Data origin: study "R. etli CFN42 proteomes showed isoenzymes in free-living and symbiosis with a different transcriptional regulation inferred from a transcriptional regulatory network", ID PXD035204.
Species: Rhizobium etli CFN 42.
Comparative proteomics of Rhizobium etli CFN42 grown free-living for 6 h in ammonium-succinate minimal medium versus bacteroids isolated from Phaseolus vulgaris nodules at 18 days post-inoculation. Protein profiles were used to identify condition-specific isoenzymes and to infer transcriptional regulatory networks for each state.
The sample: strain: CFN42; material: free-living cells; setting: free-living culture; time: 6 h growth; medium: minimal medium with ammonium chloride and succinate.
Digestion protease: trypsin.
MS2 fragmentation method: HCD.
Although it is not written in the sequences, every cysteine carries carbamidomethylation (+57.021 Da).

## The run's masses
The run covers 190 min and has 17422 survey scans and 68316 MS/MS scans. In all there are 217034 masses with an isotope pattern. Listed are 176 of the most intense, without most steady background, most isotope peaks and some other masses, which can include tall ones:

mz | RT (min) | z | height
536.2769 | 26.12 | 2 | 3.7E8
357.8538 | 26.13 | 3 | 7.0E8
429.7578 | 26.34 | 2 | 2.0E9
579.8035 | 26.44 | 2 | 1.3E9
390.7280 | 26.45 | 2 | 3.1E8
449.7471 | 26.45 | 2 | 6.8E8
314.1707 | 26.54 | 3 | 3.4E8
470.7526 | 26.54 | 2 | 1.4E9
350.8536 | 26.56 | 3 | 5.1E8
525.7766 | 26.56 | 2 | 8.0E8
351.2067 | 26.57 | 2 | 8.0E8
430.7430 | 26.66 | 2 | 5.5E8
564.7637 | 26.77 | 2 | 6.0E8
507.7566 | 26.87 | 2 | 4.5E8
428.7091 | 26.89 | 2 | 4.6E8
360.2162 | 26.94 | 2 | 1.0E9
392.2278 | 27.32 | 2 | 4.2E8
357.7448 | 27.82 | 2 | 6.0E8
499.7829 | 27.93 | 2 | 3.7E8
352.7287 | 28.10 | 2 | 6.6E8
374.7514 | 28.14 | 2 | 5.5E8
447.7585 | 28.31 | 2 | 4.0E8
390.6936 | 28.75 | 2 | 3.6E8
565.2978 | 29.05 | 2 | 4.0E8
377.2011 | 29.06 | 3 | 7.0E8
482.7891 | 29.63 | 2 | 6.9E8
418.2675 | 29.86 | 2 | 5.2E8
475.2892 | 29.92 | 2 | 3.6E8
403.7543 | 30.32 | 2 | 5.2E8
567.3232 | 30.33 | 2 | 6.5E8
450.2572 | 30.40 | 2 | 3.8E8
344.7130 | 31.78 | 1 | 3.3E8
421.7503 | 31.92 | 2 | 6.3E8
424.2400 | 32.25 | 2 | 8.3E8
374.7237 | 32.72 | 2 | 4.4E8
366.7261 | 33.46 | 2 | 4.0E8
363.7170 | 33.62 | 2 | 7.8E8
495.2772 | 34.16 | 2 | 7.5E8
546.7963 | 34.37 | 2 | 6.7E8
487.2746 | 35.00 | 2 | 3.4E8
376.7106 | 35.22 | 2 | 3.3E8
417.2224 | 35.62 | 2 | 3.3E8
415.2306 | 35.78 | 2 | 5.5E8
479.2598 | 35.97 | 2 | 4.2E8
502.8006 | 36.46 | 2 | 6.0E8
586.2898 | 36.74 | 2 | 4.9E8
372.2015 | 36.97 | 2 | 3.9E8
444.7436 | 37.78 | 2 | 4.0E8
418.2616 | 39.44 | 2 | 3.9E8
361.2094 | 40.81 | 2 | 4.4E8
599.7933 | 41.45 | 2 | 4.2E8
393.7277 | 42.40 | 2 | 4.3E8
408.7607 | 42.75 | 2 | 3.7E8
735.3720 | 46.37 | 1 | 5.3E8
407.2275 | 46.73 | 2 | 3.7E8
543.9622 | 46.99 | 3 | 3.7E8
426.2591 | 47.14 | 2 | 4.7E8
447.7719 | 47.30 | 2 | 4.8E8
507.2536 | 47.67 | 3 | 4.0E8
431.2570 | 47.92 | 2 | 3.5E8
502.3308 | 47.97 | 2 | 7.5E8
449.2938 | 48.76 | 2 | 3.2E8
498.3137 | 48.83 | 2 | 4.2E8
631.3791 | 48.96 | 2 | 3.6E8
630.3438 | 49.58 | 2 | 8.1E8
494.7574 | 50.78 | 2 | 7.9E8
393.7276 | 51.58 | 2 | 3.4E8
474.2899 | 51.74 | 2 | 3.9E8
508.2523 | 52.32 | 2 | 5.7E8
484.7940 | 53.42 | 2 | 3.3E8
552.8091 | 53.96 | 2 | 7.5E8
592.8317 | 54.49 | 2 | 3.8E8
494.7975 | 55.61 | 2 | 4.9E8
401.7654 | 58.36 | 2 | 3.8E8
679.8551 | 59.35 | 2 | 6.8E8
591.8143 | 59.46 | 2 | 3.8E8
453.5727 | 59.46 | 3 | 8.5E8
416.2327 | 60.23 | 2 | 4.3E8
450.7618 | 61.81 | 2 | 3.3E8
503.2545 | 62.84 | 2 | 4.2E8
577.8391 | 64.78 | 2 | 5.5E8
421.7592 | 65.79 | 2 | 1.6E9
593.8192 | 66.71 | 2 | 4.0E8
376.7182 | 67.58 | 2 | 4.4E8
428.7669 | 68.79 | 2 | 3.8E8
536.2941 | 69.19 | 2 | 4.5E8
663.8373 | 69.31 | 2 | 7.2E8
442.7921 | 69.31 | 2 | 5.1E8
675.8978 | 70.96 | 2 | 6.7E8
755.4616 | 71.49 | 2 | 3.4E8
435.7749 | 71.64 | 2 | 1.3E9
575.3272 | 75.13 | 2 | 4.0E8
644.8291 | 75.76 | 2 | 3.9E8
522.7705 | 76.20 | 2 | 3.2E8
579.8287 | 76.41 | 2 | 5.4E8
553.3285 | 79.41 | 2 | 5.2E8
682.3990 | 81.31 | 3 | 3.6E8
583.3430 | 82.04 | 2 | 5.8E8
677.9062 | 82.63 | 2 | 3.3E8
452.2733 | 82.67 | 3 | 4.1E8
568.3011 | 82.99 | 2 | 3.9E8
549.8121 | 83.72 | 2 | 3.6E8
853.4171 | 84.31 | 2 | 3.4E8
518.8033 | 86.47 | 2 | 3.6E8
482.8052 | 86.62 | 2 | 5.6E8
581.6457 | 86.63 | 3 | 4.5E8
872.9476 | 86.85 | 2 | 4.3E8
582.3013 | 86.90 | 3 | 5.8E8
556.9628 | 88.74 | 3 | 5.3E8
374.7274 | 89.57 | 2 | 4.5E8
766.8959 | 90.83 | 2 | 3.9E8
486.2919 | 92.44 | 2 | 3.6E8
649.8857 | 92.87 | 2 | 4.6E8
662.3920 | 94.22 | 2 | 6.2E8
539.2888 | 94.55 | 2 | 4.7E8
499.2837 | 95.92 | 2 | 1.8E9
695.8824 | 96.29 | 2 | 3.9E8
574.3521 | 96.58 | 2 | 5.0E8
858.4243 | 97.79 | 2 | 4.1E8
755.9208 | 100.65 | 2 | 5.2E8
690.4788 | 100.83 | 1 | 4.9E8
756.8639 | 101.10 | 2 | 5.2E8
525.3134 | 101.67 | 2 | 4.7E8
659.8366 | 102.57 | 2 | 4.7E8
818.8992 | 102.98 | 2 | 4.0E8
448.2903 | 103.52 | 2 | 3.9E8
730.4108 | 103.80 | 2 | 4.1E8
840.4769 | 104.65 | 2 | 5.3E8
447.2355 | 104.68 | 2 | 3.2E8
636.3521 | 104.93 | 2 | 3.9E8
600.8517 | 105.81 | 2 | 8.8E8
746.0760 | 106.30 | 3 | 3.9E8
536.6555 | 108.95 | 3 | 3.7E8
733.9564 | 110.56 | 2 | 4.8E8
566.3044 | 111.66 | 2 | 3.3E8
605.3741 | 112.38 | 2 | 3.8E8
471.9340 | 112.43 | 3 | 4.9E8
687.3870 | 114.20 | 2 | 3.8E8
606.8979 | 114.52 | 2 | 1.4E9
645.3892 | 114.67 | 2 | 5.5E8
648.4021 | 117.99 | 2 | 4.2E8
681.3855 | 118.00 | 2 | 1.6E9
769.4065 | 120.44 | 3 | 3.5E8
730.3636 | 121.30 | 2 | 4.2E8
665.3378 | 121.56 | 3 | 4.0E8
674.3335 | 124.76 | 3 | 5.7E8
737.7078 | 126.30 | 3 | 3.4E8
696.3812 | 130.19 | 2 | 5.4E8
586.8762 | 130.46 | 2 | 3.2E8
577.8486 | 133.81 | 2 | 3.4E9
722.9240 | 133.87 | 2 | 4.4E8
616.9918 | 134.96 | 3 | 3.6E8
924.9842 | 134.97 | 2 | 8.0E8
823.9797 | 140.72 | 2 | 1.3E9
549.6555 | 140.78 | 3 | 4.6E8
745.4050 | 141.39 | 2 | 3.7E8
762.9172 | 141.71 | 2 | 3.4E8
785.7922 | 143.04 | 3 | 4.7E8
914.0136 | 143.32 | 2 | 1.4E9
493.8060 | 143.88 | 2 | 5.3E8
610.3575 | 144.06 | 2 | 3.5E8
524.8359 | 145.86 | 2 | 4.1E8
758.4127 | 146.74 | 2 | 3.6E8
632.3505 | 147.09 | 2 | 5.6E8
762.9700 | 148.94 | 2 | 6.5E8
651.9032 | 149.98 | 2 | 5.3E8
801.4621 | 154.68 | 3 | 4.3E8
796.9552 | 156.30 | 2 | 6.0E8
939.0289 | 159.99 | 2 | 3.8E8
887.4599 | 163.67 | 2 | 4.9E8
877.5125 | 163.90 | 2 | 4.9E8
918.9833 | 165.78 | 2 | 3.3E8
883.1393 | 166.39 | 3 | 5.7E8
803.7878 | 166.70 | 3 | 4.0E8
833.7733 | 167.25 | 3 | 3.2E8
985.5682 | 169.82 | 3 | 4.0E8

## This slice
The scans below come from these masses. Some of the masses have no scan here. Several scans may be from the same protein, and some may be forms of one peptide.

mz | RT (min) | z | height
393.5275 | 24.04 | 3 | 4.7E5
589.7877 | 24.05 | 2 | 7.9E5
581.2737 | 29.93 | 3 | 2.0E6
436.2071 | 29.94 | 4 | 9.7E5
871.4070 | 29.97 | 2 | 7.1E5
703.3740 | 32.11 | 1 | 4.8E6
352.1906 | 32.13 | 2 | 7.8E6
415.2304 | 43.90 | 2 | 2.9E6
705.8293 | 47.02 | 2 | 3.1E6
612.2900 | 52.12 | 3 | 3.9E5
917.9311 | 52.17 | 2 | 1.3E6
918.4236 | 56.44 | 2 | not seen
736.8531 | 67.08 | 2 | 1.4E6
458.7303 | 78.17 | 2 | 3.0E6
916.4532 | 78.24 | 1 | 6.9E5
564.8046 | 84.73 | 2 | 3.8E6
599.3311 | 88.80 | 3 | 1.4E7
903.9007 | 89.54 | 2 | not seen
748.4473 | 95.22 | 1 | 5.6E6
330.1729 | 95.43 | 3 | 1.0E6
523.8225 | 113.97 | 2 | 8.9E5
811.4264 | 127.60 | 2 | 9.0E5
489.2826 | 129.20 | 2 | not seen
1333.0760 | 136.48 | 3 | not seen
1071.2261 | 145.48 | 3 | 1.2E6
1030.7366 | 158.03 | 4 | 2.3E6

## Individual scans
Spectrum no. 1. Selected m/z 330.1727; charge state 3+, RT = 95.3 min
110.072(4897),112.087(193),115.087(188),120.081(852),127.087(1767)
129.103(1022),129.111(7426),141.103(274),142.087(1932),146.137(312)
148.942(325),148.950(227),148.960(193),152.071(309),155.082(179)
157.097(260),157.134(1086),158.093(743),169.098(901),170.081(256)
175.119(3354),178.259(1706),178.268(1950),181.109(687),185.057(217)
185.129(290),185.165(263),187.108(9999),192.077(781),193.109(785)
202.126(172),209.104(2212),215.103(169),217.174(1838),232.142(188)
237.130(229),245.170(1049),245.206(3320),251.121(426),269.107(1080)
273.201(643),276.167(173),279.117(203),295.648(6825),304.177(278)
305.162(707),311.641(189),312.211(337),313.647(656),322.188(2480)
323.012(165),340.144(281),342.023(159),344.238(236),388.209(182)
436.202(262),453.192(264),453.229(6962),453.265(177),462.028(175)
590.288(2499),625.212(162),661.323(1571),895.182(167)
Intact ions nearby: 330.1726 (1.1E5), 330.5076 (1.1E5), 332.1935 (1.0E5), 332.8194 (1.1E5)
Assigned peaks: 175.119 (y_1 +R); 322.188 (y_2 +F); 453.229 (y_3 +M); 590.288 (y_4 +H); 295.648 (y_4++); 661.323 (y_5 +A); 215.103 (b_2 +DV); 158.093 (y_1-NH3); 304.177 (y_2-H2O); 305.162 (y_2-NH3); 436.202 (y_3-NH3); 187.108 (a_2); 157.134 (int. LA-CO); 181.109 (int. AH-CO); 185.129 (int. LA); 209.104 (int. AH); 251.121 (int. MF-CO); 269.107 (int. HM); 279.117 (int. MF); 340.144 (int. AHM); 110.072 (imm. H); 112.087 (imm. R-NH3); 120.081 (imm. F)
Leading candidate: DVLAHMFR (98%)
Protein: Molecular chaperone, DnaJ family (RHE_PE00068, Q2K061)

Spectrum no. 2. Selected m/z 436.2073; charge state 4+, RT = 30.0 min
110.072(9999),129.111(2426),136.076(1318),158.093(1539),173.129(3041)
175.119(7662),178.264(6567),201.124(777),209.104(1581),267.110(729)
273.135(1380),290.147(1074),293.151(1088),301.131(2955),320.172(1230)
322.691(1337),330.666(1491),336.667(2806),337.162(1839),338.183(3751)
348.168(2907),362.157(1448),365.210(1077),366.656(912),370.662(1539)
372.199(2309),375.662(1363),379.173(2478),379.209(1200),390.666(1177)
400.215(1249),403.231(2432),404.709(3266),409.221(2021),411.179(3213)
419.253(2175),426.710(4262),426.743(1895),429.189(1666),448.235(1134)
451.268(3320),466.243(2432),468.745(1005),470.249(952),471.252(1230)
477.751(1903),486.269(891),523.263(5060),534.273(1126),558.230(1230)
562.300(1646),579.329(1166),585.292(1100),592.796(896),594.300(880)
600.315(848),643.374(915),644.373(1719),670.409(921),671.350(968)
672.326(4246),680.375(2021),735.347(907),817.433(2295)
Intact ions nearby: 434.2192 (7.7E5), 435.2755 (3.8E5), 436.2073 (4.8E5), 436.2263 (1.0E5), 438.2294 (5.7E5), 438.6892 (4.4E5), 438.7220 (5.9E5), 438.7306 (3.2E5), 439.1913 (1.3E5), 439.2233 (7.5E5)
Assigned peaks: 175.119 (y_1 +R); 338.183 (y_2 +Y); 451.268 (y_3 +I); 579.329 (y_4 +Q); 680.375 (y_5 +T); 817.433 (y_6 +H); 409.221 (y_6++); 477.751 (y_7++ +H); 592.796 (y_9++ +TE); 301.131 (b_2 +HY); 429.189 (b_3 +Q); 558.230 (b_4 +E); 158.093 (y_1-NH3); 320.172 (y_2-H2O); 562.300 (y_4-NH3); 400.215 (y_6-H2O++); 468.745 (y_7-H2O++); 411.179 (b_3-H2O); 273.135 (a_2); 110.072 (imm. H); 136.076 (imm. Y)
Leading candidate: HYQETEHHTQIYR (99%)
Protein: 6,7-dimethyl-8-ribityllumazine synthase (ribH2, Q2K6S7)

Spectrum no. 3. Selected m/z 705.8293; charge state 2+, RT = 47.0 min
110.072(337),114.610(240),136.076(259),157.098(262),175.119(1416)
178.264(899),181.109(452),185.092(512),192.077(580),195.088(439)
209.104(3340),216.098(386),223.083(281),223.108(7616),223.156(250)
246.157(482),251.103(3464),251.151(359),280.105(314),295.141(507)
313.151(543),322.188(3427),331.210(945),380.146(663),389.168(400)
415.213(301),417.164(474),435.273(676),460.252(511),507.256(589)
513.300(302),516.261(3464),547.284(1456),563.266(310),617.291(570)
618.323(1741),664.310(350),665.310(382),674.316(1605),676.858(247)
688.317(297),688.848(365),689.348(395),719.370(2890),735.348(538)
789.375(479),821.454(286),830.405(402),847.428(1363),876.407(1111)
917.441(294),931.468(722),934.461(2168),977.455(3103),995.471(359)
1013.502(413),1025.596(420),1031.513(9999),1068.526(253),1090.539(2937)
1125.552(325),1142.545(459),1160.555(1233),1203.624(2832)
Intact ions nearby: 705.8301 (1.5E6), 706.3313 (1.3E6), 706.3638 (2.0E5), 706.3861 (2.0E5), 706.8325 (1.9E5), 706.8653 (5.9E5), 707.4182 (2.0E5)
Assigned peaks: 175.119 (y_1 +R); 331.210 (y_3 +GV); 460.252 (y_4 +E); 547.284 (y_5 +S); 618.323 (y_6 +A); 719.370 (y_7 +T); 847.428 (y_8 +Q); 934.461 (y_9 +S); 1031.513 (y_10 +P); 516.261 (y_10++); 1160.555 (y_11 +E); 251.103 (b_2 +SY); 380.146 (b_3 +E); 830.405 (y_8-NH3); 415.213 (y_8-H2O++); 917.441 (y_9-NH3); 1013.502 (y_10-H2O); 507.256 (y_10-H2O++); 1142.545 (y_11-H2O); 223.108 (a_2); 157.098 (int. GV); 185.092 (int. PS); 216.098 (int. SQ); 295.141 (int. PSQ-H2O); 313.151 (int. PSQ); 389.168 (int. TASE); 136.076 (imm. Y)
Leading candidate: SYEPSQTASEGVR (99%)
Protein: Probable succinoglycan biosynthesis transport protein (RHE_CH00229, Q2KDN3)
Probable co-eluting peptide: AHLITSTAPETDR (2+, m/z 706.36): 209.104 (b_2); 322.188 (b_3); 435.273 (b_4); 617.291 (y_5); 789.375 (y_7); 876.407 (y_8); 977.455 (y_9); 1090.539 (y_10); 1203.624 (y_11)

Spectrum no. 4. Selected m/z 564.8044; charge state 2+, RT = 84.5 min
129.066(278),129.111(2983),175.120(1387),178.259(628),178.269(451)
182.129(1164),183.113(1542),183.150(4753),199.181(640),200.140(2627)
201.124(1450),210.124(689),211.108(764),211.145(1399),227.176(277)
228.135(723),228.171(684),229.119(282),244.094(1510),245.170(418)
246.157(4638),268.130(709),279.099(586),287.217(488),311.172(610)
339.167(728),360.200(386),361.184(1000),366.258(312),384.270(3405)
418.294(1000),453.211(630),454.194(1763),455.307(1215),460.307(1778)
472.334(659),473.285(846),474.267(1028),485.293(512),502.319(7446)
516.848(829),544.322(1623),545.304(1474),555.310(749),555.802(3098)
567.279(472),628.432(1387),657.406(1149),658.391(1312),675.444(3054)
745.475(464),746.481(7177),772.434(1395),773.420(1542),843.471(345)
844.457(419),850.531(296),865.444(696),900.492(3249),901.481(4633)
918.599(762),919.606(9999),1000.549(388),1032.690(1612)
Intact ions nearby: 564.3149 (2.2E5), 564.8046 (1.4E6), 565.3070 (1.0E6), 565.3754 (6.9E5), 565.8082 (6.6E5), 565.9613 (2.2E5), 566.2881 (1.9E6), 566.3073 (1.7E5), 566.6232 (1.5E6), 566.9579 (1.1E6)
Assigned peaks: 175.120 (y_1 +R); 545.304 (y_4 +ELQ); 658.391 (y_5 +L); 772.434 (y_6 +N); 901.481 (y_7 +E); 1000.549 (y_8 +V); 228.135 (b_2 +QV); 210.124 (b_2-H2O); 211.108 (b_2-NH3); 339.167 (b_3-H2O); 453.211 (b_4-H2O); 454.194 (b_4-NH3); 567.279 (b_5-NH3); 200.140 (a_2); 555.802 (precursor-H2O++)
Leading candidate: QVENLELQR (70%) / QVELNELQR (5%)

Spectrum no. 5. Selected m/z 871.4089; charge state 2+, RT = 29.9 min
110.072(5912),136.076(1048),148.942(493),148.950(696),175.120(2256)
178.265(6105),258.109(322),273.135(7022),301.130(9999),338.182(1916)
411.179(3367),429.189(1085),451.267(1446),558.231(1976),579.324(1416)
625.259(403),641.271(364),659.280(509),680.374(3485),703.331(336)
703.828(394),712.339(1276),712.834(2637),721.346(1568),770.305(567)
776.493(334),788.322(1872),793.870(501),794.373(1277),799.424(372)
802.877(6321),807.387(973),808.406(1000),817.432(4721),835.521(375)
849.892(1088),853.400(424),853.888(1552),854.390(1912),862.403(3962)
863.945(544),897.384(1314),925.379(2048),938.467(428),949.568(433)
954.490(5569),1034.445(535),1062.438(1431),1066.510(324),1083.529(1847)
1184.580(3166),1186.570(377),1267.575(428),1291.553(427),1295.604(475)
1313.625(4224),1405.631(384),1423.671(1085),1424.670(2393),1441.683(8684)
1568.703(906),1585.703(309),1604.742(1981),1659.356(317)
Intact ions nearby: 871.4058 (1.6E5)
The same neutral mass as scan 2, at another charge and at about the same time. Recurring here: scan 2's b_3, b_4, y_1, y_2, y_3, y_4, y_5 and y_6.
Assigned peaks: 175.120 (y_1 +R); 338.182 (y_2 +Y); 451.267 (y_3 +I); 579.324 (y_4 +Q); 680.374 (y_5 +T); 817.432 (y_6 +H); 954.490 (y_7 +H); 1083.529 (y_8 +E); 1184.580 (y_9 +T); 1313.625 (y_10 +E); 1441.683 (y_11 +Q); 721.346 (y_11++); 1604.742 (y_12 +Y); 802.877 (y_12++); 301.130 (b_2 +HY); 429.189 (b_3 +Q); 558.231 (b_4 +E); 659.280 (b_5 +T); 788.322 (b_6 +E); 925.379 (b_7 +H); 1062.438 (b_8 +H); 1291.553 (b_10 +TQ); 799.424 (y_6-H2O); 1066.510 (y_8-NH3); 1295.604 (y_10-H2O); 1423.671 (y_11-H2O); 712.339 (y_11-H2O++); 712.834 (y_11-NH3++); 793.870 (y_12-H2O++); 411.179 (b_3-H2O); 641.271 (b_5-H2O); 770.305 (b_6-H2O); 273.135 (a_2); 897.384 (a_7); 1034.445 (a_8); 862.403 (precursor-H2O++); 258.109 (int. QE); 110.072 (imm. H); 136.076 (imm. Y)
Leading candidate: HYQETEHHTQIYR (99%)
Protein: 6,7-dimethyl-8-ribityllumazine synthase (ribH2, Q2K6S7)

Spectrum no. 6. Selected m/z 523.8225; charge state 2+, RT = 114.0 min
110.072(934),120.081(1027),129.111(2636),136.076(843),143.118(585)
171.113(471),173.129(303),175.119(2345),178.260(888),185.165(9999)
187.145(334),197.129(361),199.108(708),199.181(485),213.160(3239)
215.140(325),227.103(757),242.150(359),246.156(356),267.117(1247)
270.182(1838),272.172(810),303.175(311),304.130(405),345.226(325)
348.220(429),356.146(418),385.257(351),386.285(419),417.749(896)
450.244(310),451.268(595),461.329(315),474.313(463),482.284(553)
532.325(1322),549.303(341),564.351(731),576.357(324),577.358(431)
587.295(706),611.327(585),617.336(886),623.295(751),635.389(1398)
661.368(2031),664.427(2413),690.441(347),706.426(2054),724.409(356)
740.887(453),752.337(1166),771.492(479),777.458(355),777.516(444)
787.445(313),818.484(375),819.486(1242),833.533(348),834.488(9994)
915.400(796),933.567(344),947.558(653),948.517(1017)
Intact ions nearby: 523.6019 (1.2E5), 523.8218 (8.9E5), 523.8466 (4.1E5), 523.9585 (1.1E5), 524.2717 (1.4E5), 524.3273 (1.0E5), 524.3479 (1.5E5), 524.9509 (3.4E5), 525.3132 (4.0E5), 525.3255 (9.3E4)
Assigned peaks: 175.119 (y_1 +R); 451.268 (y_3 +YL); 564.351 (y_4 +I); 635.389 (y_5 +A); 706.426 (y_6 +A); 777.458 (y_7 +A); 834.488 (y_8 +G); 417.749 (y_8++); 213.160 (b_2 +VL); 270.182 (b_3 +G); 185.165 (a_2); 143.118 (int. LG-CO); 171.113 (int. LG); 242.150 (int. LGA); 136.076 (imm. Y)
Leading candidate: VLGAAAIYLR (99%)
Protein: Endoribonuclease YbeY (ybeY, Q2KD90)

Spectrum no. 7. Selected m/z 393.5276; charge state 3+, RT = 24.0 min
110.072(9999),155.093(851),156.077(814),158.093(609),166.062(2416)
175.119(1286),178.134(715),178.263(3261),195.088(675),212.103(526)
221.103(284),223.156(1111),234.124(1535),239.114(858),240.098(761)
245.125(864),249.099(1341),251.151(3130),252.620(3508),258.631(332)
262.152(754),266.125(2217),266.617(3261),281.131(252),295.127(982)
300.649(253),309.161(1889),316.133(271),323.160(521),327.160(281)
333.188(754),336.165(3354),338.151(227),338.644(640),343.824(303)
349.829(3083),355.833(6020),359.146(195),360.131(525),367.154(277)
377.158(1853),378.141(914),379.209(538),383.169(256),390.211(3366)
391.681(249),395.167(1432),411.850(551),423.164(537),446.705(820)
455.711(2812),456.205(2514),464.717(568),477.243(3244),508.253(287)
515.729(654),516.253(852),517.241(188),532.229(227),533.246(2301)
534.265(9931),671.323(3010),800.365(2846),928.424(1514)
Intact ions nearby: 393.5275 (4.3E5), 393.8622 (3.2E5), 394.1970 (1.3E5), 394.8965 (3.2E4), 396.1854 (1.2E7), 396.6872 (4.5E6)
Assigned peaks: 175.119 (y_1 +R); 262.152 (y_2 +S); 333.188 (y_3 +A); 390.211 (y_4 +G); 477.243 (y_5 +S); 534.265 (y_6 +G); 671.323 (y_7 +H); 336.165 (y_7++); 800.365 (y_8 +E); 928.424 (y_9 +Q); 464.717 (y_9++); 533.246 (y_10++ +H); 355.833 (y_10+++); 251.151 (b_2 +IH); 379.209 (b_3 +Q); 508.253 (b_4 +E); 323.160 (b_5++ +H); 158.093 (y_1-NH3); 245.125 (y_2-NH3); 516.253 (y_6-H2O); 517.241 (y_6-NH3); 258.631 (y_6-H2O++); 327.160 (y_7-H2O++); 391.681 (y_8-H2O++); 455.711 (y_9-H2O++); 456.205 (y_9-NH3++); 223.156 (a_2); 195.088 (int. HG); 266.125 (int. HQ); 377.158 (int. HQE-H2O); 395.167 (int. HQE); 532.229 (int. HQEH); 110.072 (imm. H)
Leading candidate: IHQEHGSGASR (99%)
Protein: DNA resolvase protein (RHE_PD00005, Q8KKT2)

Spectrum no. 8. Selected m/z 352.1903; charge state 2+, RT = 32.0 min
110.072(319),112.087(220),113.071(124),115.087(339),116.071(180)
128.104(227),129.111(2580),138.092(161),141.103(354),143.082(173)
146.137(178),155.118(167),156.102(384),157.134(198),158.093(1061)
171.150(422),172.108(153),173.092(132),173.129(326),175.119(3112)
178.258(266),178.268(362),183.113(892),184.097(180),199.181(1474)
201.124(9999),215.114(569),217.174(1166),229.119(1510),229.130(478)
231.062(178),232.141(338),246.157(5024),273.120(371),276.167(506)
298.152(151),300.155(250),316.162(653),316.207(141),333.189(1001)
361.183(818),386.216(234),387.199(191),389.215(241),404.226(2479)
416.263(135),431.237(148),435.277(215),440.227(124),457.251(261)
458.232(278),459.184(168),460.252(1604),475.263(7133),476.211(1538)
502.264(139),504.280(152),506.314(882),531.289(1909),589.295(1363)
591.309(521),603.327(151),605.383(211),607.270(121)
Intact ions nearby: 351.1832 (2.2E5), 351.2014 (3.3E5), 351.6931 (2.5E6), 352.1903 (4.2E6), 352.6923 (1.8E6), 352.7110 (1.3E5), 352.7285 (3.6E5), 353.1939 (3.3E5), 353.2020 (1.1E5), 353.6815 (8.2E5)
Assigned peaks: 175.119 (y_1 +R); 232.141 (y_2 +G); 333.189 (y_3 +T); 404.226 (y_4 +A); 475.263 (y_5 +A); 229.119 (b_2 +DL); 300.155 (b_3 +A); 158.093 (y_1-NH3); 215.114 (y_2-NH3); 316.162 (y_3-NH3); 386.216 (y_4-H2O); 387.199 (y_4-NH3); 457.251 (y_5-H2O); 458.232 (y_5-NH3); 229.130 (y_5-H2O++); 201.124 (a_2); 115.087 (int. AA-CO); 143.082 (int. AA); 173.092 (int. AT); 112.087 (imm. R-NH3)
Leading candidate: DLAATGR (85%)
Protein: 6,7-dimethyl-8-ribityllumazine synthase (ribH2, Q2K6S7)

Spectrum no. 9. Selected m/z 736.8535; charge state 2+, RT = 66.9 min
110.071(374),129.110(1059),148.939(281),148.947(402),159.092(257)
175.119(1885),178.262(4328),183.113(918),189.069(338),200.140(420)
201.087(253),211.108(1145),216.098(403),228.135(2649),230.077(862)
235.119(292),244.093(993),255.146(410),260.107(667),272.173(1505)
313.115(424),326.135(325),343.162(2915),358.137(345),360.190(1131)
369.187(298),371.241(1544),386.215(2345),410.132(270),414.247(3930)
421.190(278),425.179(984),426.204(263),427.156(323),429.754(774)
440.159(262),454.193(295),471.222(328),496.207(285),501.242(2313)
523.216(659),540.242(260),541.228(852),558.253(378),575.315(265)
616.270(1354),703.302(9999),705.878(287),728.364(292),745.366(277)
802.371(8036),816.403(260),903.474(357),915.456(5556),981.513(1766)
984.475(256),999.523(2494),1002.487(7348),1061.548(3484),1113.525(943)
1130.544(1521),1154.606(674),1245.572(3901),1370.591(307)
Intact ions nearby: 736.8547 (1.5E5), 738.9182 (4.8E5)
Assigned peaks: 175.119 (y_1 +R); 272.173 (y_2 +P); 386.215 (y_3 +N); 501.242 (y_4 +D); 616.270 (y_5 +D); 703.302 (y_6 +S); 802.371 (y_7 +V); 915.456 (y_8 +L); 1002.487 (y_9 +S); 1130.544 (y_10 +Q); 1245.572 (y_11 +D); 228.135 (b_2 +LN); 343.162 (b_3 +D); 471.222 (b_4 +Q); 558.253 (b_5 +S); 255.146 (y_2-NH3); 369.187 (y_3-NH3); 984.475 (y_9-H2O); 1113.525 (y_10-NH3); 211.108 (b_2-NH3); 326.135 (b_3-NH3); 454.193 (b_4-NH3); 540.242 (b_5-H2O); 541.228 (b_5-NH3); 200.140 (a_2); 216.098 (int. QS); 230.077 (int. ND); 244.093 (int. DQ); 358.137 (int. NDQ)
Leading candidate: LNDQSLVSDDNPR (99%)
Protein: Hypothetical conserved protein (RHE_CH02774, Q2K6J3)

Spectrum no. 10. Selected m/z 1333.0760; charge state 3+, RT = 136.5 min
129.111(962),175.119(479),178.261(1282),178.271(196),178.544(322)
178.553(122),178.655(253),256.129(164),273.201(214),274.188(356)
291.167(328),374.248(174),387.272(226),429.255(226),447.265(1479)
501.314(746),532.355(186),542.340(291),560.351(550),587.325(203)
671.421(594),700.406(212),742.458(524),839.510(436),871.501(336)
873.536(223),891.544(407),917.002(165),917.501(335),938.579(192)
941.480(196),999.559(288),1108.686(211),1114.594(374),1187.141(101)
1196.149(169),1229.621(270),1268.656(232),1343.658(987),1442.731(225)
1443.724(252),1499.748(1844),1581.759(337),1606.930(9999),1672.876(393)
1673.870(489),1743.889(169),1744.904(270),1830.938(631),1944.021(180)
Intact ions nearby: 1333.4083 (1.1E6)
Assigned peaks: none
Leading candidate: unassigned

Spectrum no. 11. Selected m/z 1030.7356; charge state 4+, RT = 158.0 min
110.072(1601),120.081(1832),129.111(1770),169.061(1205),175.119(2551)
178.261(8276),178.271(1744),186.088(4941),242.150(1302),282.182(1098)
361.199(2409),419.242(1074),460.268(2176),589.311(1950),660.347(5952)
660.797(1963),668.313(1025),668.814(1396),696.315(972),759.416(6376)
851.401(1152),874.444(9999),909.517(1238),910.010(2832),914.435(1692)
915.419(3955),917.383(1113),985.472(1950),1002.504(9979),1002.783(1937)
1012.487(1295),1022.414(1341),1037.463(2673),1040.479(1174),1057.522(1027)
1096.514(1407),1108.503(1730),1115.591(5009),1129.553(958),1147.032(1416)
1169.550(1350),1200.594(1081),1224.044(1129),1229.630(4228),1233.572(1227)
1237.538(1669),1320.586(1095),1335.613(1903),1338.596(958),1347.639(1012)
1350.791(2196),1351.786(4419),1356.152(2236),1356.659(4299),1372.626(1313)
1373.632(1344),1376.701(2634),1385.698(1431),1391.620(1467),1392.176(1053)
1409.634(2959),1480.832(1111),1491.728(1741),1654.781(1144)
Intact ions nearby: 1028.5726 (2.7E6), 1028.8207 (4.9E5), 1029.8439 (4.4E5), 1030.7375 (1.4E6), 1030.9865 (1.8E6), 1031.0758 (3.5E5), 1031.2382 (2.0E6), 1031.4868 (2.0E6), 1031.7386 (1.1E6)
Assigned peaks: 175.119 (y_1 +R); 361.199 (y_2 +W); 460.268 (y_3 +V); 589.311 (y_4 +E); 660.347 (y_5 +A); 759.416 (y_6 +V); 874.444 (y_7 +D); 1002.504 (y_8 +Q); 1115.591 (y_9 +L); 1229.630 (y_10 +N); 1376.701 (y_11 +F); 1491.728 (y_12 +D); 1654.781 (y_13 +Y); 1147.032 (y_18++); 1356.152 (y_22++); 186.088 (b_2 +AN); 851.401 (b_9); 1037.463 (b_11 +AD); 1108.503 (b_12 +A); 1237.538 (b_13 +E); 1338.596 (b_14 +T); 1409.634 (b_15 +A); 914.435 (b_19++); 1169.550 (b_23++); 1233.572 (b_24++ +Q); 1372.626 (b_26++ +YD); 915.419 (b_26+++); 985.472 (y_8-NH3); 1347.639 (y_22-NH3++); 169.061 (b_2-NH3); 1320.586 (b_14-H2O); 660.797 (b_14-H2O++); 1391.620 (b_15-H2O); 696.315 (b_15-H2O++); 242.150 (int. LQ); 282.182 (int. APL); 419.242 (int. PLAH); 110.072 (imm. H); 120.081 (imm. F); 1356.659 (y_22++ M+1)
Leading candidate: ANIGAASHEADAETAPLAHPEHFQYDFNLQDVAEVWR (99%)
Protein: Probable 6-phosphogluconate dehydrogenase protein (RHE_CH03488, Q2K4J2)

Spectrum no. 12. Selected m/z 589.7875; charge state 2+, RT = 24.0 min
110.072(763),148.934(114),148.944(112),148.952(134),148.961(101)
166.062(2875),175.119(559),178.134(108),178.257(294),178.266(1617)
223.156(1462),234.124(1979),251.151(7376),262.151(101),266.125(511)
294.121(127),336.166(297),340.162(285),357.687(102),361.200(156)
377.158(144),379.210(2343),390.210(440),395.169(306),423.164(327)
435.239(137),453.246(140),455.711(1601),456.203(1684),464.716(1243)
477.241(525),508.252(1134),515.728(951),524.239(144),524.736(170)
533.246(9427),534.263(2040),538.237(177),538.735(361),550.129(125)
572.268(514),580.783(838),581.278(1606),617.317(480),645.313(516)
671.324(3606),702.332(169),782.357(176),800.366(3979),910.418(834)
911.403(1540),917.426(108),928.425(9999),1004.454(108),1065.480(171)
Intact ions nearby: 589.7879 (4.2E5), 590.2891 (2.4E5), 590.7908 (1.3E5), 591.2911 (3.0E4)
The same neutral mass as scan 7, in a different charge state and at about the same time. Shared peaks include scan 7's y_5, y_6, y_7, y_7++, y_8, y_9, y_9++ and y_10++.
Assigned peaks: 175.119 (y_1 +R); 262.151 (y_2 +S); 390.210 (y_4 +GA); 477.241 (y_5 +S); 534.263 (y_6 +G); 671.324 (y_7 +H); 336.166 (y_7++); 800.366 (y_8 +E); 928.425 (y_9 +Q); 464.716 (y_9++); 1065.480 (y_10 +H); 533.246 (y_10++); 251.151 (b_2 +IH); 379.210 (b_3 +Q); 508.252 (b_4 +E); 645.313 (b_5 +H); 702.332 (b_6 +G); 917.426 (b_9 +SGA); 1004.454 (b_10 +S); 782.357 (y_8-H2O); 910.418 (y_9-H2O); 911.403 (y_9-NH3); 455.711 (y_9-H2O++); 456.203 (y_9-NH3++); 524.239 (y_10-H2O++); 524.736 (y_10-NH3++); 361.200 (b_3-H2O); 223.156 (a_2); 617.317 (a_5); 580.783 (precursor-H2O++); 581.278 (precursor-NH3++); 266.125 (int. HQ); 377.158 (int. HQE-H2O); 395.169 (int. HQE); 110.072 (imm. H)
Leading candidate: IHQEHGSGASR (99%)
Protein: DNA resolvase protein (RHE_PD00005, Q8KKT2)

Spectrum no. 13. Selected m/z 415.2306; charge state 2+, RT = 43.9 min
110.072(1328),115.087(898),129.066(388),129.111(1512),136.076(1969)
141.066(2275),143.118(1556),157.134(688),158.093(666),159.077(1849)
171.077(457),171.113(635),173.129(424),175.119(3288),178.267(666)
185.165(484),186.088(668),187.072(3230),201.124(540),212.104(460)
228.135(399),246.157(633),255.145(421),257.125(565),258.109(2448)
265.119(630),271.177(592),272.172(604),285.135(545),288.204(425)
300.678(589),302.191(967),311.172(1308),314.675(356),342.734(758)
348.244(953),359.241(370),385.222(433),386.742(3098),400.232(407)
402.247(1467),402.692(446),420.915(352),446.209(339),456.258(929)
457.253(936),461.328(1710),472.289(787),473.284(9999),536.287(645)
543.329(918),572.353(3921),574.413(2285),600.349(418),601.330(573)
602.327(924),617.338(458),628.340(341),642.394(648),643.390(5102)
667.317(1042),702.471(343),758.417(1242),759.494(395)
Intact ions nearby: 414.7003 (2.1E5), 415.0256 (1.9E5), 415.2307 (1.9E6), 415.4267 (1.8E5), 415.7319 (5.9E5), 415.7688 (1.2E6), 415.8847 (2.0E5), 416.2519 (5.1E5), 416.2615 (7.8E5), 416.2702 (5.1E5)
Assigned peaks: 175.119 (y_1 +R); 288.204 (y_2 +L); 402.247 (y_3 +N); 473.284 (y_4 +A); 572.353 (y_5 +V); 643.390 (y_6 +A); 758.417 (y_7 +D); 187.072 (b_2 +AD); 258.109 (b_3 +A); 158.093 (y_1-NH3); 271.177 (y_2-NH3); 385.222 (y_3-NH3); 456.258 (y_4-NH3); 159.077 (a_2); 143.118 (int. AV-CO); 171.113 (int. AV); 186.088 (int. AN); 228.135 (int. NL)
Leading candidate: ADAVANLR (99%)
Protein: Probable succinoglycan biosynthesis transport protein (RHE_CH00229, Q2KDN3)

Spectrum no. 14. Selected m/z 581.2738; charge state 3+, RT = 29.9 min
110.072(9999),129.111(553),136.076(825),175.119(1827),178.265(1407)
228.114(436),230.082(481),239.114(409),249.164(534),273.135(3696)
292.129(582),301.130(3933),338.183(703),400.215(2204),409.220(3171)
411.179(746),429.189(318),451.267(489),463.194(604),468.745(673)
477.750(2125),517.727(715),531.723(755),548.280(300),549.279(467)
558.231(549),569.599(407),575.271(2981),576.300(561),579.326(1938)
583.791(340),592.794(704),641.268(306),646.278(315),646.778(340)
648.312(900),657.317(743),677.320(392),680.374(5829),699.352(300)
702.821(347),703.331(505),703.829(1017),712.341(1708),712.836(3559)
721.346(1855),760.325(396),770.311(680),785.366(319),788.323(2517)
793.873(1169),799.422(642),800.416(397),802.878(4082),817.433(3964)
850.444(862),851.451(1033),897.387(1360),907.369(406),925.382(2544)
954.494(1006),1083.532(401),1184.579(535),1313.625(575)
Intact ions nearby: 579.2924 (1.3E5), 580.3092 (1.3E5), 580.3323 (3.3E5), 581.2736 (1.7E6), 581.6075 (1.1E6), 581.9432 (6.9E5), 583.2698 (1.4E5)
The same neutral mass as scan 2, in a different charge state and at about the same time. Recurring here: scan 2's y_2, y_3, y_4, y_5, y_6, y_6++, y_7++ and y_9++.
Assigned peaks: 175.119 (y_1 +R); 338.183 (y_2 +Y); 451.267 (y_3 +I); 579.326 (y_4 +Q); 680.374 (y_5 +T); 817.433 (y_6 +H); 409.220 (y_6++); 954.494 (y_7 +H); 477.750 (y_7++); 1083.532 (y_8 +E); 1184.579 (y_9 +T); 592.794 (y_9++); 1313.625 (y_10 +E); 657.317 (y_10++); 721.346 (y_11++ +Q); 802.878 (y_12++ +Y); 301.130 (b_2 +HY); 429.189 (b_3 +Q); 558.231 (b_4 +E); 788.323 (b_6 +TE); 925.382 (b_7 +H); 463.194 (b_7++); 531.723 (b_8++ +H); 646.278 (b_10++ +TQ); 702.821 (b_11++ +I); 799.422 (y_6-H2O); 400.215 (y_6-H2O++); 468.745 (y_7-H2O++); 583.791 (y_9-H2O++); 648.312 (y_10-H2O++); 712.341 (y_11-H2O++); 712.836 (y_11-NH3++); 793.873 (y_12-H2O++); 411.179 (b_3-H2O); 641.268 (b_5-H2O); 770.311 (b_6-H2O); 907.369 (b_7-H2O); 273.135 (a_2); 760.325 (a_6); 897.387 (a_7); 575.271 (precursor-H2O+++); 239.114 (int. HT); 292.129 (int. YQ); 110.072 (imm. H); 136.076 (imm. Y); 646.778 (b_10++ M+1)
Leading candidate: HYQETEHHTQIYR (99%)
Protein: 6,7-dimethyl-8-ribityllumazine synthase (ribH2, Q2K6S7)

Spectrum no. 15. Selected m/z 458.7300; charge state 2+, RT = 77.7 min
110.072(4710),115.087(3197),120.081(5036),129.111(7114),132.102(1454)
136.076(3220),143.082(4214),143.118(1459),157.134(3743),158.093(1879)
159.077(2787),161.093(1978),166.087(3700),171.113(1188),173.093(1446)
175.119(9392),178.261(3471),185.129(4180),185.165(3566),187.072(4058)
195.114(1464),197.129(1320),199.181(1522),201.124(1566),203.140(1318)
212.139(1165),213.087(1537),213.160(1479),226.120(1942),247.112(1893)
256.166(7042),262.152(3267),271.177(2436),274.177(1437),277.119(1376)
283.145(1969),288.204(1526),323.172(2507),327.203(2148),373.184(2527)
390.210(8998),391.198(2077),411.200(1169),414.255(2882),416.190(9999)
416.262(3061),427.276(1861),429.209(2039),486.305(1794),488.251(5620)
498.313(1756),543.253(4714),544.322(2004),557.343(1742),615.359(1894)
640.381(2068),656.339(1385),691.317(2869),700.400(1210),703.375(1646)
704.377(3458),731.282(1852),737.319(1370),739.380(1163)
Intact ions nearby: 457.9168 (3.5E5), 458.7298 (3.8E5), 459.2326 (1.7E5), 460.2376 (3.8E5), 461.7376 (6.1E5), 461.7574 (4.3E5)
Assigned peaks: 166.087 (y_1 +F); 391.198 (y_3 +PQ); 488.251 (y_4 +P); 143.082 (b_2 +AA); 429.209 (b_5 +GQT); 277.119 (y_2-NH3); 411.200 (b_5-H2O); 115.087 (a_2); 120.081 (imm. F)
Leading candidate: AAGQTPPQF (95%)
Protein: Bifunctional protein FolD 1 (folD1, Q2KCC6)

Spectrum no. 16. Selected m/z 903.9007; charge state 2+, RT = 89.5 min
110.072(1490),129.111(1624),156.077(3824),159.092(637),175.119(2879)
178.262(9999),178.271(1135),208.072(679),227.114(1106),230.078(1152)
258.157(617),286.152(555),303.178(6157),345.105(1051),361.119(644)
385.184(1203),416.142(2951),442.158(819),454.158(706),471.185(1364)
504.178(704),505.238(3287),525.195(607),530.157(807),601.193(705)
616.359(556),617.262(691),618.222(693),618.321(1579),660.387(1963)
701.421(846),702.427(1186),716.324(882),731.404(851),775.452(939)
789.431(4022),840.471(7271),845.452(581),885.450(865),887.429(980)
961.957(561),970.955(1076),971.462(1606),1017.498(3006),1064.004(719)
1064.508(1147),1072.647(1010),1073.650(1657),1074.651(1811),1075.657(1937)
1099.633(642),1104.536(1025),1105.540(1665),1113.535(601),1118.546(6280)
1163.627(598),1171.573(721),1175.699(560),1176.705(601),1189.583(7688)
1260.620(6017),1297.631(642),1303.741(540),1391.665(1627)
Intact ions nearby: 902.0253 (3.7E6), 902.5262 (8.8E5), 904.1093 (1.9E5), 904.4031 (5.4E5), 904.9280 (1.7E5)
Assigned peaks: 175.119 (y_1 +R); 303.178 (y_2 +Q); 505.238 (y_4 +SD); 618.321 (y_5 +I); 731.404 (y_6 +L); 845.452 (y_7 +N); 1017.498 (y_9 +DG); 1118.546 (y_10 +T); 1189.583 (y_11 +A); 1260.620 (y_12 +A); 1391.665 (y_13 +M); 416.142 (b_4); 618.222 (b_6 +MA); 286.152 (y_2-NH3); 885.450 (y_8-NH3); 1171.573 (y_11-H2O); 530.157 (b_5-NH3); 601.193 (b_6-NH3); 230.078 (int. DN); 345.105 (int. DND); 361.119 (int. NDM)
Leading candidate: ADNDMAATDGNLISDQR (99%)
Protein: Probable succinoglycan biosynthesis transport protein (RHE_CH00229, Q2KDN3)

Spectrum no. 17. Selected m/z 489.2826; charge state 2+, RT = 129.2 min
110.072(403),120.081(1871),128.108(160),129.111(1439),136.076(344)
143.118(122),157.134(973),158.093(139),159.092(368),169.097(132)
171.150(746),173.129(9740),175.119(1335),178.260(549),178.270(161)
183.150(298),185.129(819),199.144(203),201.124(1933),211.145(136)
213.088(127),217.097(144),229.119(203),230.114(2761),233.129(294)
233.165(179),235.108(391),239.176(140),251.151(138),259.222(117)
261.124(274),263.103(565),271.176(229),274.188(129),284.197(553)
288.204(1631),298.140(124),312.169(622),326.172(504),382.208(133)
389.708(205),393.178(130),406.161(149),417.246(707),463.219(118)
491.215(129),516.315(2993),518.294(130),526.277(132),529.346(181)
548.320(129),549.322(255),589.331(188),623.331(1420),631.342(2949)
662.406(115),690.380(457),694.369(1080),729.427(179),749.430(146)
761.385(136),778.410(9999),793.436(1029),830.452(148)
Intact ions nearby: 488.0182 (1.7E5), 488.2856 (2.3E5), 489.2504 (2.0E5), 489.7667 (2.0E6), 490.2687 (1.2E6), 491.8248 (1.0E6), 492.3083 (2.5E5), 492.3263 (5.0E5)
Assigned peaks: 175.119 (y_1 +R); 526.277 (y_4 +FGF); 623.331 (y_5 +P); 312.169 (y_5++); 694.369 (y_6 +A); 793.436 (y_7 +V); 185.129 (b_2 +AL); 284.197 (b_3 +V); 158.093 (y_1-NH3); 157.134 (a_2); 120.081 (imm. F)
Leading candidate: ALVAPFGFR (99%)
Protein: Sensory box/GGDEF family protein (RHE_CH01159, Q2KB22)

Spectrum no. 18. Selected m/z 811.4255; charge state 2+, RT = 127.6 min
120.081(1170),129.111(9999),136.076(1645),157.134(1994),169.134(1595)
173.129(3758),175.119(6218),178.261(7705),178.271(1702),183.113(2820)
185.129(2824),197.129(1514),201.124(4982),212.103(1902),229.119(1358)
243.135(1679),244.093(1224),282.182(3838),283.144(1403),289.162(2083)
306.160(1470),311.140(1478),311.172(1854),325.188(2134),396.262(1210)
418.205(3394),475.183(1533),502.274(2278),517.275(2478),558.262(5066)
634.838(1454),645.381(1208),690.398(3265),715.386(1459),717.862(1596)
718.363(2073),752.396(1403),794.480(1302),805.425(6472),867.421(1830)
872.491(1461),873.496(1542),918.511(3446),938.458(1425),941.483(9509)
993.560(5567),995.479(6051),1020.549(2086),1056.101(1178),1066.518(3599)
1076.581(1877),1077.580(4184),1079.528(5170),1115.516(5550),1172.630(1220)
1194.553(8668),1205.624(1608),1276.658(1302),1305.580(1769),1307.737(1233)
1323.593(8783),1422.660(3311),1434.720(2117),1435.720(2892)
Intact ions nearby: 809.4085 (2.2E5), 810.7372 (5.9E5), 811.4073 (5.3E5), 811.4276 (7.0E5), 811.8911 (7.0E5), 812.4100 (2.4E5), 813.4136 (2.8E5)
Assigned peaks: none
Leading candidate: unassigned

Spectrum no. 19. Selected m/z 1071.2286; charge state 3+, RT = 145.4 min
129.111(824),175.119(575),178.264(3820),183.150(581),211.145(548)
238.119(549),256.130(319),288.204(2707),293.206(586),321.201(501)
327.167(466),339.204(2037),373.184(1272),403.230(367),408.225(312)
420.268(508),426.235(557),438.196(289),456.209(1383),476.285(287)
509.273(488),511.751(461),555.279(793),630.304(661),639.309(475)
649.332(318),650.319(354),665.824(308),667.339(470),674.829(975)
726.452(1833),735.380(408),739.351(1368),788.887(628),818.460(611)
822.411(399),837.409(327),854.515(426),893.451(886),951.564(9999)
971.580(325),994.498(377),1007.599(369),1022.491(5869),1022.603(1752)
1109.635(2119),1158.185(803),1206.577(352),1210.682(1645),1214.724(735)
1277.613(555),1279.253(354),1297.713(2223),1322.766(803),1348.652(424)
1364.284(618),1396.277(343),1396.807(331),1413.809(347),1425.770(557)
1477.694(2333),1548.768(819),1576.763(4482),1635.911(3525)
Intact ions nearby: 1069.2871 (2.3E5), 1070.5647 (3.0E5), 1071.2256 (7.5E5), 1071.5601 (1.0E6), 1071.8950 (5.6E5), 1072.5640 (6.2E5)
Assigned peaks: 175.119 (y_1 +R); 288.204 (y_2 +L); 403.230 (y_3 +D); 726.452 (y_6 +PLL); 854.515 (y_8 +GA); 951.564 (y_9 +P); 476.285 (y_9++); 1022.603 (y_10 +A); 1109.635 (y_11 +S); 1210.682 (y_12 +T); 1297.713 (y_13 +S); 1425.770 (y_14 +Q); 1635.911 (y_16 +PL); 818.460 (y_16++); 373.184 (b_3 +RSE); 735.380 (b_7); 822.411 (b_8 +S); 893.451 (b_9 +A); 1022.491 (b_10 +E); 511.751 (b_10++); 1206.577 (b_12 +PS); 1277.613 (b_13 +A); 639.309 (b_13++); 1348.652 (b_14 +A); 674.829 (b_14++); 1477.694 (b_15 +E); 739.351 (b_15++); 1576.763 (b_16 +V); 788.887 (b_16++); 837.409 (b_17++ +P); 630.304 (b_13-H2O++); 665.824 (b_14-H2O++); 994.498 (a_10); 1548.768 (a_16); 183.150 (int. PL-CO); 211.145 (int. PL); 238.119 (int. PAS-H2O); 256.130 (int. PAS); 327.167 (int. PASA); 339.204 (int. PLQ); 426.235 (int. PLQS); 456.209 (int. PASAE); 555.279 (int. PSAAEV)
Leading candidate: RSEPPPASAEPSAAEVPLQSTSAPGAPLLDLR (99%)
Protein: Probable succinoglycan biosynthesis transport protein (RHE_CH00229, Q2KDN3)

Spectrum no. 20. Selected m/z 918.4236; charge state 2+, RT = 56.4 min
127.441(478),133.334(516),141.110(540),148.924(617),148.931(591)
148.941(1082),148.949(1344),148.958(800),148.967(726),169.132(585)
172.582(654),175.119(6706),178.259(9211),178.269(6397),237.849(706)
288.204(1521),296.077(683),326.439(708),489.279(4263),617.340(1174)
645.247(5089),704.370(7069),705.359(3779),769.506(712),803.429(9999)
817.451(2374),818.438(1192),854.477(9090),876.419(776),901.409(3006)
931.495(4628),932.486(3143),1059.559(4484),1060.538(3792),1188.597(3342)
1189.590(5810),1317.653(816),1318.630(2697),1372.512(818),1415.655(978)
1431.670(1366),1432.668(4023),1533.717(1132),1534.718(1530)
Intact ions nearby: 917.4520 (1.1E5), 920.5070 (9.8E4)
Assigned peaks: 175.119 (y_1 +R); 288.204 (y_2 +I); 489.279 (y_4 +SN); 617.340 (y_5 +Q); 704.370 (y_6 +S); 817.451 (y_7 +L); 931.495 (y_8 +N); 1060.538 (y_9 +Q[Deamidated]); 1189.590 (y_10 +E); 1318.630 (y_11 +E); 1432.668 (y_12 +N); 1533.717 (y_13 +T); 1415.655 (y_12-NH3); 1534.718 (y_13 M+1)
Leading candidate: SSQTNEEQ[Deamidated]NLSQSNIR (55%) / SSQTNEEQN[Deamidated]LSQSNIR (30%) / SSQTN[Deamidated]EEQNLSQSNIR (10%)
Protein: Probable succinoglycan biosynthesis transport protein (RHE_CH00229, Q2KDN3)

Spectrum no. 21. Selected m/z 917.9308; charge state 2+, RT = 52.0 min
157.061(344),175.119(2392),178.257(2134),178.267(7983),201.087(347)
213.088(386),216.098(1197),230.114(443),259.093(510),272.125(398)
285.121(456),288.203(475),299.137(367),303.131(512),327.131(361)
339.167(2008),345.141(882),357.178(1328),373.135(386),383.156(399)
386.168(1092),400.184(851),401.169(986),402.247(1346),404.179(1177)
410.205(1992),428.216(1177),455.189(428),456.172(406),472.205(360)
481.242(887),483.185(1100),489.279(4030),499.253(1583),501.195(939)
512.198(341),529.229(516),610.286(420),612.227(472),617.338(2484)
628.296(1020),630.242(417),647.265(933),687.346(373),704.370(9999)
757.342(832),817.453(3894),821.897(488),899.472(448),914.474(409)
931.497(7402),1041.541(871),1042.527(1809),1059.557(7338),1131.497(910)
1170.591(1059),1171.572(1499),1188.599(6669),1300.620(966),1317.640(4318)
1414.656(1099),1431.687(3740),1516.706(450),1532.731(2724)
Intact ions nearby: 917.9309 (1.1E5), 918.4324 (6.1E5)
Assigned peaks: 175.119 (y_1 +R); 288.203 (y_2 +I); 402.247 (y_3 +N); 489.279 (y_4 +S); 617.338 (y_5 +Q); 704.370 (y_6 +S); 817.453 (y_7 +L); 931.497 (y_8 +N); 1059.557 (y_9 +Q); 1188.599 (y_10 +E); 1317.640 (y_11 +E); 1431.687 (y_12 +N); 1532.731 (y_13 +T); 303.131 (b_3 +SSQ); 404.179 (b_4 +T); 647.265 (b_6 +NE); 1131.497 (b_10); 687.346 (y_6-NH3); 914.474 (y_8-NH3); 1041.541 (y_9-H2O); 1042.527 (y_9-NH3); 1170.591 (y_10-H2O); 1171.572 (y_10-NH3); 1300.620 (y_11-NH3); 1414.656 (y_12-NH3); 821.897 (y_14-H2O++); 157.061 (b_2-H2O); 285.121 (b_3-H2O); 386.168 (b_4-H2O); 501.195 (b_5-NH3); 630.242 (b_6-NH3); 216.098 (int. SQ); 230.114 (int. QT); 259.093 (int. EE); 327.131 (int. TNE-H2O); 345.141 (int. TNE); 373.135 (int. NEE)
Leading candidate: SSQTNEEQNLSQSNIR (99%)
Protein: Probable succinoglycan biosynthesis transport protein (RHE_CH00229, Q2KDN3)

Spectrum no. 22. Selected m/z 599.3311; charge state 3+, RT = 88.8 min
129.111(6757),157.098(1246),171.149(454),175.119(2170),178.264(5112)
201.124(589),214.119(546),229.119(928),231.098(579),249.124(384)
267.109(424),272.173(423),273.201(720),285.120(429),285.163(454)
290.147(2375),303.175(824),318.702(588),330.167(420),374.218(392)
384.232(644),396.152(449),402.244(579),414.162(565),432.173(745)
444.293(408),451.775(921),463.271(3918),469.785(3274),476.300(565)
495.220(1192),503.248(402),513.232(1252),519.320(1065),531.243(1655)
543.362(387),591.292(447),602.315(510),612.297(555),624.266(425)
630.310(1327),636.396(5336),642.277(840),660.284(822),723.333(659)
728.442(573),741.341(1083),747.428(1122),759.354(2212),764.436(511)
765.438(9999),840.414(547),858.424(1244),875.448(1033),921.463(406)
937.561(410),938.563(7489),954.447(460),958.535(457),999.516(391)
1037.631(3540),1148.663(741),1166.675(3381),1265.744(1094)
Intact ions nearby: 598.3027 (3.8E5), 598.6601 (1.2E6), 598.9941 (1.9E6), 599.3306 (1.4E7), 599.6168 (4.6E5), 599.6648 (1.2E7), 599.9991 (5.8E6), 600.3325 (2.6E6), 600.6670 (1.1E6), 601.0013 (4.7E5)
Assigned peaks: 175.119 (y_1 +R); 444.293 (y_4 +VIG); 543.362 (y_5 +V); 728.442 (y_7 +NA)
Leading candidate: RTHGEDLSGLNAVVIGR at M+2 (55%)
Protein: Bifunctional protein FolD 1 (folD1, Q2KCC6) (or a close relative), if the peptide is right

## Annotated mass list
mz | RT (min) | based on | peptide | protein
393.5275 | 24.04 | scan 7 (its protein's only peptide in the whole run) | IHQEHGSGASR | DNA resolvase protein (Q8KKT2) (rests on one peptide)
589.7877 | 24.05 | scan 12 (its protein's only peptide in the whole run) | IHQEHGSGASR | DNA resolvase protein (Q8KKT2) (rests on one peptide)
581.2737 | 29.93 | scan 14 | HYQETEHHTQIYR | ribH2
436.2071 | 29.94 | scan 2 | HYQETEHHTQIYR | ribH2
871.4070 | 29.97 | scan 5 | HYQETEHHTQIYR | ribH2
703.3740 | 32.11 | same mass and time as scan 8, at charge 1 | DLAATGR | ribH2
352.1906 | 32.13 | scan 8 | DLAATGR | ribH2
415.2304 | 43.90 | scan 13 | ADAVANLR | Probable succinoglycan biosynthesis transport protein (Q2KDN3)
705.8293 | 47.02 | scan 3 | SYEPSQTASEGVR | Probable succinoglycan biosynthesis transport protein (Q2KDN3)
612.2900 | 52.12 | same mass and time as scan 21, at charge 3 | SSQTNEEQNLSQSNIR | Probable succinoglycan biosynthesis transport protein (Q2KDN3)
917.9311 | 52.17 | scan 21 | SSQTNEEQNLSQSNIR | Probable succinoglycan biosynthesis transport protein (Q2KDN3)
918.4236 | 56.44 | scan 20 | SSQTNEEQ[Deamidated]NLSQSNIR (site uncertain) | Probable succinoglycan biosynthesis transport protein (Q2KDN3)
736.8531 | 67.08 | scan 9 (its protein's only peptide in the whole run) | LNDQSLVSDDNPR | Hypothetical conserved protein (Q2K6J3) (rests on one peptide)
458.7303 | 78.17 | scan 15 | AAGQTPPQF | folD1
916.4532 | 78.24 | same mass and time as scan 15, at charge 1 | AAGQTPPQF | folD1
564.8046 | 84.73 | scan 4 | QVENLELQR (uncertain) | -
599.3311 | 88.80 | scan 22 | RTHGEDLSGLNAVVIGR at M+2 (uncertain) | folD1 (or a close relative), if the peptide is right
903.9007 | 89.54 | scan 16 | ADNDMAATDGNLISDQR | Probable succinoglycan biosynthesis transport protein (Q2KDN3)
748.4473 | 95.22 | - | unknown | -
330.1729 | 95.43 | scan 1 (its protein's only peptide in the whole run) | DVLAHMFR | Molecular chaperone, DnaJ family (Q2K061) (rests on one peptide)
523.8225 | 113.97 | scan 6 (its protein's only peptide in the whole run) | VLGAAAIYLR | ybeY (rests on one peptide)
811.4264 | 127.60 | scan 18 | unknown | -
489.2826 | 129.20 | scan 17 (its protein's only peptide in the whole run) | ALVAPFGFR | Sensory box/GGDEF family protein (Q2KB22) (rests on one peptide)
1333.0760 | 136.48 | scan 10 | unknown | -
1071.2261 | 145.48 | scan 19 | RSEPPPASAEPSAAEVPLQSTSAPGAPLLDLR | Probable succinoglycan biosynthesis transport protein (Q2KDN3)
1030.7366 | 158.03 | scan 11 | ANIGAASHEADAETAPLAHPEHFQYDFNLQDVAEVWR | Probable 6-phosphogluconate dehydrogenase protein (Q2K4J2)

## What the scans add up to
- Scans 2, 5, 8 and 14: 2 peptides of 6,7-dimethyl-8-ribityllumazine synthase (ribH2, Q2K6S7). These scans cover residues 51-57 and 106-118 of its 144 residues.
- Scans 3, 13, 16, 19, 20 and 21: 5 peptides of Probable succinoglycan biosynthesis transport protein (RHE_CH00229, Q2KDN3). These scans cover residues 17-29, 64-95, 286-302, 324-331 and 458-473 of its 535 residues.